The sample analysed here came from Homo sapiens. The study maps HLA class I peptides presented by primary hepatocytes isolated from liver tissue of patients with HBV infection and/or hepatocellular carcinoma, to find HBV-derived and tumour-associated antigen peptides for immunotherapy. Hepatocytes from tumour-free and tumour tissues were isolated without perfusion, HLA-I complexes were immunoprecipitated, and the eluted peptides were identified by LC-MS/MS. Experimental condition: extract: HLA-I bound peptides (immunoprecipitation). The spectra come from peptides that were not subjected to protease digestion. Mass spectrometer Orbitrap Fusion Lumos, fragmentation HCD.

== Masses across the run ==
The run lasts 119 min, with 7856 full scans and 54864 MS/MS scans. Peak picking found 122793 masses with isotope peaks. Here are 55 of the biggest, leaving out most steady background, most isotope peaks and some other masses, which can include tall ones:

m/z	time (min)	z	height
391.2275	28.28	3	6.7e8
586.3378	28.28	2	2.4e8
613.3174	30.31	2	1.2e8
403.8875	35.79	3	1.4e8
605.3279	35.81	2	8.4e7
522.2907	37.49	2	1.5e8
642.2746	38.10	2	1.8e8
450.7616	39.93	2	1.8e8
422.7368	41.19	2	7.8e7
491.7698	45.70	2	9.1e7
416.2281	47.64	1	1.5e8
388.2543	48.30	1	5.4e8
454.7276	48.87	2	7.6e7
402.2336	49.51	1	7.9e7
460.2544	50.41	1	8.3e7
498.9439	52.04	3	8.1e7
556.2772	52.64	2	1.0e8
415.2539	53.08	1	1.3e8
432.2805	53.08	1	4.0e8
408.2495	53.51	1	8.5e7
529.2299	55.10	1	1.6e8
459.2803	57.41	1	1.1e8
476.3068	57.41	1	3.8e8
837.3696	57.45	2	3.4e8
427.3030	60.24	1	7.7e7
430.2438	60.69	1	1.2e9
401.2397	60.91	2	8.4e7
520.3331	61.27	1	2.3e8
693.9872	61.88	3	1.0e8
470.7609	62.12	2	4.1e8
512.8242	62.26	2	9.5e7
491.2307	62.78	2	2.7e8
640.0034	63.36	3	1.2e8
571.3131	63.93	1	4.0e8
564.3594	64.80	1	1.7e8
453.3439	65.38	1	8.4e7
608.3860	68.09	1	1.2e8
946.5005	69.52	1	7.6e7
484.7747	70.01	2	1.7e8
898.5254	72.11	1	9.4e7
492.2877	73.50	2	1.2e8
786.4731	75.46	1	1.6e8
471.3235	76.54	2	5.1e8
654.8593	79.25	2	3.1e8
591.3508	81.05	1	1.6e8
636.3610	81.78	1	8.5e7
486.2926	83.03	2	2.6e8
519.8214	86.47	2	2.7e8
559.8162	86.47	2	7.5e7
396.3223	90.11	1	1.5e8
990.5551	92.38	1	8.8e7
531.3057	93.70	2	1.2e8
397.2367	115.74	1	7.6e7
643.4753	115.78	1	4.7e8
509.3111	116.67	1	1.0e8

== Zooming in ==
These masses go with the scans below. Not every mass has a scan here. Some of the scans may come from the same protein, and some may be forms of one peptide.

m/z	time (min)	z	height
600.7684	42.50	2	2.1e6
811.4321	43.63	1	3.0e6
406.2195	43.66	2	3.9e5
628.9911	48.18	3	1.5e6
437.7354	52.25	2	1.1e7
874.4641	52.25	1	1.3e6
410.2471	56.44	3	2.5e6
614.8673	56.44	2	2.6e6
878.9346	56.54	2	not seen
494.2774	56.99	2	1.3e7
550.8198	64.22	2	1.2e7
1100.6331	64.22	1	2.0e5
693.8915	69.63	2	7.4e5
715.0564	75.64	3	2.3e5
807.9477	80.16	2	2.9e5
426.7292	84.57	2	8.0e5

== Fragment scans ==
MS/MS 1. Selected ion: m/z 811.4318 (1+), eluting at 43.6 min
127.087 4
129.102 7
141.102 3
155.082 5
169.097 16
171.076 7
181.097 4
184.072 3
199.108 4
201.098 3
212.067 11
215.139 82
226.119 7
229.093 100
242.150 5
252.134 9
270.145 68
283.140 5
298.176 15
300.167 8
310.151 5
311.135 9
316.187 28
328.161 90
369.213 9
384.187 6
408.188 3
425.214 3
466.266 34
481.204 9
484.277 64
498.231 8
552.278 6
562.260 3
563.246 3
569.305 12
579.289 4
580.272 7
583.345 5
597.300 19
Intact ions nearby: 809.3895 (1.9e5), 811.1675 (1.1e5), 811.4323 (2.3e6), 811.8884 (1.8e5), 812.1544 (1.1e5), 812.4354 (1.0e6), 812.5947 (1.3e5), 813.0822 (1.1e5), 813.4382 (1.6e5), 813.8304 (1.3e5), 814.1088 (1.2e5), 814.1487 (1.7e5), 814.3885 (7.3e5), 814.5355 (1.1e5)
Ions assigned: 229.09 b2, 328.16 b3, 215.14 y2, 270.15 internal-PAT, 484.28 y5, 466.27 y5-H2O, 316.19 y3, 597.30 b6, 169.10 internal-PA, 298.18 y3-H2O, 569.31 a6, 252.13 internal-PAT-H2O, 369.21 y4-H2O, 300.17 a3, 580.27 b6-NH3, 583.35 y6, 199.11 internal-TP, 579.29 b6-H2O, 181.10 internal-TP-H2O, 141.10 internal-PA-CO, 425.21 b4, 408.19 b4-NH3, 201.10 a2
Candidate: NNVPATPV, 99%
Source protein: Carbamoyl-phosphate synthase [ammonia], mitochondrial (CPS1, P31327)

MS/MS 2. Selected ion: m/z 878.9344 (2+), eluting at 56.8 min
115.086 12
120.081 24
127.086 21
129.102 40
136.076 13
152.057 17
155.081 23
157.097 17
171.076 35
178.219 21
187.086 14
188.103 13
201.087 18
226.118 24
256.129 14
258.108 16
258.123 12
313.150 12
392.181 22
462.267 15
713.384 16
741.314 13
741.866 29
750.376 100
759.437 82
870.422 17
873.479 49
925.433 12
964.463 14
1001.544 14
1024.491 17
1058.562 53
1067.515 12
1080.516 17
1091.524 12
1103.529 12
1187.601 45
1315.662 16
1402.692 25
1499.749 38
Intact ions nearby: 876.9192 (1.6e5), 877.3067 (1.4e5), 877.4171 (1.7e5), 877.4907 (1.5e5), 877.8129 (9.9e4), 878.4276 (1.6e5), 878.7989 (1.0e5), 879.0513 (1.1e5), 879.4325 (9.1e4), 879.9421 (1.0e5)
Ions assigned: 750.38 y14²⁺, 759.44 y7, 1058.56 y10, 873.48 y8, 1187.60 y11, 1499.75 y14, 741.87 y14-NH3²⁺, 1402.69 y13, 870.42 parent-NH3²⁺, 1315.66 y12, 258.11 internal-QE, 462.27 y4, 1001.54 y9, 258.12 b2, 313.15 internal-PSQ
Candidate: AWPSQEGQNPSLSSIR, 99%
Source protein: Carbamoyl-phosphate synthase [ammonia], mitochondrial (CPS1, P31327)

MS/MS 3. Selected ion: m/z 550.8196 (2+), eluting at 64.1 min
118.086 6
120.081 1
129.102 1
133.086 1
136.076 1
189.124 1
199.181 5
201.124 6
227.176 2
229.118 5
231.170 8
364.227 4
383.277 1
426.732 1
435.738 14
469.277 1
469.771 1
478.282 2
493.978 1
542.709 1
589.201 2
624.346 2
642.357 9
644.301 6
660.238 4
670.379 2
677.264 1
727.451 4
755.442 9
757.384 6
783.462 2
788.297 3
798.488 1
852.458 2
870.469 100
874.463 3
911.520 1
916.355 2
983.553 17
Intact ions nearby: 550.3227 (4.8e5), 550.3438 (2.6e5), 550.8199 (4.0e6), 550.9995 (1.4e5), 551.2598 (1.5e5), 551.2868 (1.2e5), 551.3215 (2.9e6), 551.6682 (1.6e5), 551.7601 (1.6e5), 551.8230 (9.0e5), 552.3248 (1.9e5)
Ions assigned: 870.47 b8, 983.55 b9, 435.74 b8²⁺, 755.44 b7, 642.36 b6, 231.17 y2, 118.09 y1, 201.12 internal-SI, 229.12 internal-ID, 199.18 a2, 727.45 a7, 874.46 y8, 852.46 b8-H2O, 624.35 b6-H2O, 227.18 b2, 383.28 b3, 426.73 b8-H2O²⁺
Candidate: LIRDGSIDLV, 99%
Source protein: Carbamoyl-phosphate synthase [ammonia], mitochondrial (CPS1, P31327)

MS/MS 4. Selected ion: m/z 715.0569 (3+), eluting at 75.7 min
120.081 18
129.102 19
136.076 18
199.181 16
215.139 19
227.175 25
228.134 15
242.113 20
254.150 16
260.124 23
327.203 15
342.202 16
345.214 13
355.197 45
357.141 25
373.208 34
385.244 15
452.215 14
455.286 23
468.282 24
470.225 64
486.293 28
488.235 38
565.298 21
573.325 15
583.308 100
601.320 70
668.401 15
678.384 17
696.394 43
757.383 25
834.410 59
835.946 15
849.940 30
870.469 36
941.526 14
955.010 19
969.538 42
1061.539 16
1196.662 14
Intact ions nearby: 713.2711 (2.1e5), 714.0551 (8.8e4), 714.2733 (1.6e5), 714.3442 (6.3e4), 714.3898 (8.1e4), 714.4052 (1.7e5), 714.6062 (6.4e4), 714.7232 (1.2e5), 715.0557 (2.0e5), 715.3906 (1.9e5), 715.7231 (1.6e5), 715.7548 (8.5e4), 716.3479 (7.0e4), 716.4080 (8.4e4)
Ions assigned: 834.41 y7, 969.54 b9, 870.47 b8, 757.38 b7, 120.08 immonium F, 1061.54 y9, 1196.66 b11
Candidate: IRDGSIDLVINLPNNNTKF, 90%
Source protein: Carbamoyl-phosphate synthase [ammonia], mitochondrial (CPS1, P31327)

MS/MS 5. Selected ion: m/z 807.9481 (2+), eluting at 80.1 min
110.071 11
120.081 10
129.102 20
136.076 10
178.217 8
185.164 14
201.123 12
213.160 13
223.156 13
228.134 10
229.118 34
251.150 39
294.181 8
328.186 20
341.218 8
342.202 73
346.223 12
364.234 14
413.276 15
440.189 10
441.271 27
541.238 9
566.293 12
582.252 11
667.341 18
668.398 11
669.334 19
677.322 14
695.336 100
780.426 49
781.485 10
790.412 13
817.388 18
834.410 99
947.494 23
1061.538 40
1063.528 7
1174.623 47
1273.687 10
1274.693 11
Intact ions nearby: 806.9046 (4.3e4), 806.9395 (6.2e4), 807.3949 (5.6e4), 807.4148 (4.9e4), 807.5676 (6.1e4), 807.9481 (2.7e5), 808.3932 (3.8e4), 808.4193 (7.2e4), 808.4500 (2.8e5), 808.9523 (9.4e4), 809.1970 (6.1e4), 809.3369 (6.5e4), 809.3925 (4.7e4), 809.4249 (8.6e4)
Compared with scan 4, this peptide measures about 528.27 Da lighter. Recurring here: that scan's y7 and y9. Moved by the same mass: scan 4's b7 to 229.12 (b2 here), b8 to 342.20 (b3 here), b9 to 441.27 (b4 here), b11 to 668.40 (b6 here).
Ions assigned: 834.41 y7, 342.20 b3, 1174.62 y10, 1061.54 y9, 229.12 b2, 441.27 b4, 947.49 y8, 328.19 internal-DLV, 669.33 internal-PNNNTK, 817.39 y7-NH3, 413.28 a4, 185.16 internal-LV-CO, 213.16 internal-LV, 201.12 a2, 1274.69 y11 iso1, 668.40 b6, 781.49 b7, 1273.69 y11, 120.08 immonium F, 228.13 internal-IN, 440.19 internal-PNNN, 541.24 internal-PNNNT, 294.18 y2, 341.22 internal-INL
Candidate: IDLVINLPNNNTKF, 99%
Source protein: Carbamoyl-phosphate synthase [ammonia], mitochondrial (CPS1, P31327)

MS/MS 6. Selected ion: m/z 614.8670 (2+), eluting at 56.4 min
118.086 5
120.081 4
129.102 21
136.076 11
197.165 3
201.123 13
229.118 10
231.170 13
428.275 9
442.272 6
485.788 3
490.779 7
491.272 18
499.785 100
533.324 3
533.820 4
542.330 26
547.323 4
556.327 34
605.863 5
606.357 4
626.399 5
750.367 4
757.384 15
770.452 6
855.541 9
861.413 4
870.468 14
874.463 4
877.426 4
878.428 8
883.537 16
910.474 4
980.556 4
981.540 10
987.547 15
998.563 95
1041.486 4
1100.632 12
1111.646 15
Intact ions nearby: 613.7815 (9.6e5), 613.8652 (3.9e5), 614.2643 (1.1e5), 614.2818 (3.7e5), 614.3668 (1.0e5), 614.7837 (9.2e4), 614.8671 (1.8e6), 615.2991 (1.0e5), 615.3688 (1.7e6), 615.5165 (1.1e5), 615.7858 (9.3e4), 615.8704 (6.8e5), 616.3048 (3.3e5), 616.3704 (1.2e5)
Relative to scan 3, this peptide measures about 128.09 Da heavier. Shared peaks include that scan's y1, y2 and y8. Shifted by that mass, divided by the ion's charge: that scan's b6 to 770.45 (b7 here), b7 to 883.54 (b8 here), b8 to 998.56 (b9 here), b8²⁺ to 499.79 (b9²⁺ here), b9 to 1111.65 (b10 here).
Ions assigned: 499.79 b9²⁺, 998.56 b9, 556.33 b10²⁺, 491.27 b9-NH3²⁺, 883.54 b8, 1111.65 b10, 987.55 y9, 201.12 internal-SI, 231.17 y2, 1100.63 y10, 229.12 internal-ID, 981.54 b9-NH3, 855.54 a8, 490.78 b9-H2O²⁺, 770.45 b7, 442.27 b8²⁺, 118.09 y1, 605.86 parent-H2O²⁺, 626.40 b5, 606.36 parent-NH3²⁺, 980.56 b9-H2O, 547.32 b10-H2O²⁺, 874.46 y8
Candidate: KLIRDGSIDLV, 99%
Source protein: Carbamoyl-phosphate synthase [ammonia], mitochondrial (CPS1, P31327)

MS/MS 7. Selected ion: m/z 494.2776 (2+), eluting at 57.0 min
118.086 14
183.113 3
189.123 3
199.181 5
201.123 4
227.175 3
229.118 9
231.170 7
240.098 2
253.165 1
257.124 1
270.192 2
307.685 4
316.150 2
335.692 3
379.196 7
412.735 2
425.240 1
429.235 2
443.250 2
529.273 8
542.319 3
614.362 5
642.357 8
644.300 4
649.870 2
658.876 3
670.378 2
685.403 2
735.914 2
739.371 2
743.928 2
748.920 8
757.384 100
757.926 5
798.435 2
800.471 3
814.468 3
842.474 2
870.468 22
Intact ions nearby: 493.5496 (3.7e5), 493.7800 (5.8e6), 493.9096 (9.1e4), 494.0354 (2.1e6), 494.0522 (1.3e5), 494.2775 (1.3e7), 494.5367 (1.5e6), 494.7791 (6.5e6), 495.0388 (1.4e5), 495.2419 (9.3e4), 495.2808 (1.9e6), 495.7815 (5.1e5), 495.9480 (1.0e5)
Relative to scan 3, this peptide measures about 113.08 Da lighter. The peaks in common include that scan's y1 and y2. Moved by the same mass, divided by the ion's charge: that scan's b3 to 270.19 (b2 here), b6 to 529.27 (b5 here), b7 to 642.36 (b6 here), b8 to 757.38 (b7 here), b8²⁺ to 379.20 (b7²⁺ here).
Ions assigned: 757.38 b7, 870.47 b8, 118.09 y1, 229.12 internal-ID, 529.27 b5, 642.36 b6, 379.20 b7²⁺, 231.17 y2, 614.36 a6, 201.12 internal-SI, 183.11 internal-SI-H2O, 429.24 internal-SIDL, 842.47 a8, 739.37 b7-H2O, 316.15 internal-SID, 270.19 b2, 253.17 b2-NH3
Candidate: IRDGSIDLV, 99%
Source protein: Carbamoyl-phosphate synthase [ammonia], mitochondrial (CPS1, P31327)

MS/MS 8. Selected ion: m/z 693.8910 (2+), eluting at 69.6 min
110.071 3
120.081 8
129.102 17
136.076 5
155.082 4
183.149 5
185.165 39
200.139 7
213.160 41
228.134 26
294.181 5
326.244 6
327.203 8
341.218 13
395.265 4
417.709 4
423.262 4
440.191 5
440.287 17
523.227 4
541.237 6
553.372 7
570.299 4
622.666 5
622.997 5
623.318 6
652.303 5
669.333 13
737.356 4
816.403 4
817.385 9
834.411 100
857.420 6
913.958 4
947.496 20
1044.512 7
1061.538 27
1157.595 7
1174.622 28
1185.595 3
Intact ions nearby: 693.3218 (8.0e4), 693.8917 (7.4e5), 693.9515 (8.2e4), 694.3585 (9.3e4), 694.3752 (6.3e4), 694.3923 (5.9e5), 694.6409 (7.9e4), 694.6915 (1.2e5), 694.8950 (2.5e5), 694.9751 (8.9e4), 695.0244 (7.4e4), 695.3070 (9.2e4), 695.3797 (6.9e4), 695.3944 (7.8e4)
Against scan 5, the neutral mass is about 228.11 Da lighter. Recurring here: scan 5's y2, y7, y8, y9 and y10. Shifted by that mass: scan 5's b4 to 213.16 (b2 here), b6 to 440.29 (b4 here), b7 to 553.37 (b5 here).
Ions assigned: 834.41 y7, 213.16 b2, 185.17 a2, 1174.62 y10, 1061.54 y9, 228.13 internal-IN, 947.50 y8, 440.29 b4, 341.22 internal-INL, 669.33 internal-PNNNTK, 817.39 y7-NH3, 120.08 immonium F, 327.20 internal-VIN, 200.14 internal-IN-CO, 1157.60 y10-NH3, 553.37 b5, 1044.51 y9-NH3, 623.32 y5, 326.24 b3, 541.24 internal-PNNNT, 440.19 internal-PNNN, 294.18 y2, 423.26 b4-NH3, 816.40 y7-H2O, 417.71 y7²⁺, 737.36 y6
Candidate: LVINLPNNNTKF, 99%
Source protein: Carbamoyl-phosphate synthase [ammonia], mitochondrial (CPS1, P31327)

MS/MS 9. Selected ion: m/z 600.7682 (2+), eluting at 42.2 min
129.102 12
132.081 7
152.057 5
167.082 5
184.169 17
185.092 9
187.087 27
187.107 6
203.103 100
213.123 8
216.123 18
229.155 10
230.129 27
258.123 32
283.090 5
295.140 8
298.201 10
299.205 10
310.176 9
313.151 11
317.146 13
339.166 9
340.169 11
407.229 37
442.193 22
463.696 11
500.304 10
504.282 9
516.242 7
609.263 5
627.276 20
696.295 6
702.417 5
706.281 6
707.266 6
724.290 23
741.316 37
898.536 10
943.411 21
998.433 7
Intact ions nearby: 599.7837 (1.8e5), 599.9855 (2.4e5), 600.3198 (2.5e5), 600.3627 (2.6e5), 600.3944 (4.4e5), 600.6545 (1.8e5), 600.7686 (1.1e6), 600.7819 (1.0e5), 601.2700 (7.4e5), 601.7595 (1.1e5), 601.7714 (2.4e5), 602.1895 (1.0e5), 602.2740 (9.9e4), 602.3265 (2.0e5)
Compared with scan 2, the neutral mass is about 556.33 Da lighter. Shared peaks include scan 2's b2. Shifted by that mass: that scan's y7 to 203.10 (y2 here), y8 to 317.15 (y3 here), y14 to 943.41 (y9 here).
Ions assigned: 203.10 y2, 741.32 y7-H2O, 258.12 b2, 230.13 a2, 442.19 internal-PSQE, 943.41 y9, 627.28 internal-PSQEGQ, 317.15 y3, 313.15 internal-PSQ, 185.09 y2-H2O, 295.14 internal-PSQ-H2O, 998.43 b9
Candidate: AWPSQEGQNPS, 90%
Source protein: Carbamoyl-phosphate synthase [ammonia], mitochondrial (CPS1, P31327)

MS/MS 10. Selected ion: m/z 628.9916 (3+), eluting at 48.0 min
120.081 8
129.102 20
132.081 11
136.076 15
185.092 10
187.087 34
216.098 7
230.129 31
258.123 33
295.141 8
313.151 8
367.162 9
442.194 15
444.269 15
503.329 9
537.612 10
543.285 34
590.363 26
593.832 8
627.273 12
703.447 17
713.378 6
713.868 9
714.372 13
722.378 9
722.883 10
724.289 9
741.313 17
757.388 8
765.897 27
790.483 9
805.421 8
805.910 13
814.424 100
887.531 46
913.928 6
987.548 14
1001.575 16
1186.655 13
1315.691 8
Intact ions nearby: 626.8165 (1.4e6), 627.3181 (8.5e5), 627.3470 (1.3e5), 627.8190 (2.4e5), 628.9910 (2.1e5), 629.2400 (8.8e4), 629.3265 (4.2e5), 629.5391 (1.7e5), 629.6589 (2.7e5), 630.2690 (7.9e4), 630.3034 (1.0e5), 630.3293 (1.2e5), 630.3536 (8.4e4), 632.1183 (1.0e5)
Against scan 2, this peptide measures about 128.10 Da heavier. Shared peaks include that scan's b2. Moved by the same mass: that scan's y4 to 590.36 (y5 here), y7 to 887.53 (y8 here), y8 to 1001.58 (y9 here), y10 to 1186.66 (y11 here), y11 to 1315.69 (y12 here).
Ions assigned: 814.42 y15²⁺, 887.53 y8, 543.29 y15³⁺, 258.12 b2, 230.13 a2, 765.90 y14²⁺, 590.36 y5, 129.10 y1-H2O, 703.45 y6, 1001.58 y9, 444.27 y8²⁺, 442.19 internal-PSQE, 805.91 y15-NH3²⁺, 714.37 y13-NH3²⁺ iso1, 1186.66 y11, 627.27 internal-PSQEGQ, 185.09 internal-PS, 722.88 y13²⁺ iso1, 713.87 y13-NH3²⁺, 503.33 y4, 722.38 y13²⁺, 790.48 y7, 593.83 y11²⁺, 1315.69 y12, 757.39 y14-NH3²⁺, 313.15 internal-PSQ, 805.42 y15-H2O²⁺, 295.14 internal-PSQ-H2O, 216.10 internal-SQ, 713.38 y13-H2O²⁺
Candidate: AWPSQEGQNPSLSSIRK, 99%
Source protein: Carbamoyl-phosphate synthase [ammonia], mitochondrial (CPS1, P31327)

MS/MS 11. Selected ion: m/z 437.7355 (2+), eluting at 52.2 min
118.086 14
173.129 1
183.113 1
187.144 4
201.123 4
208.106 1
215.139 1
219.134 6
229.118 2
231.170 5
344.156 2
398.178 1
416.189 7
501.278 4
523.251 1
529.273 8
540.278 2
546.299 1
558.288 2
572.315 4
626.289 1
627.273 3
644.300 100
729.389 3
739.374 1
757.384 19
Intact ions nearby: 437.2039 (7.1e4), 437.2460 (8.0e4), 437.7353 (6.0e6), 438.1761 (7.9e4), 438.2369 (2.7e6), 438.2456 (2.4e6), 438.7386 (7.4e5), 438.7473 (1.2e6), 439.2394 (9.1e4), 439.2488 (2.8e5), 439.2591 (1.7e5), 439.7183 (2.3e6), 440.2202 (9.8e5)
Relative to scan 7, this peptide measures about 113.08 Da lighter. Shared peaks include scan 7's y1 and y2. Shifted by that mass: scan 7's b5 to 416.19 (b4 here), b6 to 529.27 (b5 here), b7 to 644.30 (b6 here), b8 to 757.38 (b7 here).
Ions assigned: 644.30 b6, 757.38 b7, 118.09 y1, 529.27 b5, 416.19 b4, 231.17 y2, 201.12 internal-SI, 501.28 a5, 627.27 b6-NH3, 729.39 a7, 229.12 internal-ID, 173.13 internal-SI-CO, 626.29 b6-H2O, 739.37 b7-H2O, 398.18 b4-H2O, 183.11 internal-SI-H2O
Candidate: RDGSIDLV, 99%
Source protein: Carbamoyl-phosphate synthase [ammonia], mitochondrial (CPS1, P31327)

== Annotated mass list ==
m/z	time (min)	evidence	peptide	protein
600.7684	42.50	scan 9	AWPSQEGQNPS	CPS1
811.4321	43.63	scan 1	NNVPATPV	CPS1
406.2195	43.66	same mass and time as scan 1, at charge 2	NNVPATPV	CPS1
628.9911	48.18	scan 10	AWPSQEGQNPSLSSIRK	CPS1
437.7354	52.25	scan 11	RDGSIDLV	CPS1
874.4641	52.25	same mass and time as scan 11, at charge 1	RDGSIDLV	CPS1
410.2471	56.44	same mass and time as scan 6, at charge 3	KLIRDGSIDLV	CPS1
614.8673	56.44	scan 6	KLIRDGSIDLV	CPS1
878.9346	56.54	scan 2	AWPSQEGQNPSLSSIR	CPS1
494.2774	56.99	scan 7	IRDGSIDLV	CPS1
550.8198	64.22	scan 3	LIRDGSIDLV	CPS1
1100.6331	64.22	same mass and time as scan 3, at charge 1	LIRDGSIDLV	CPS1
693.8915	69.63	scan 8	LVINLPNNNTKF	CPS1
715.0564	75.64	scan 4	IRDGSIDLVINLPNNNTKF	CPS1
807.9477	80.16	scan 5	IDLVINLPNNNTKF	CPS1
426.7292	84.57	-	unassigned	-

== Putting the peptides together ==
- Scans 1, 2, 3, 4, 5, 6, 7, 8, 9, 10 and 11: 11 peptides of Carbamoyl-phosphate synthase [ammonia], mitochondrial (CPS1, P31327). These scans cover residues 1401-1445 of its 1500 residues.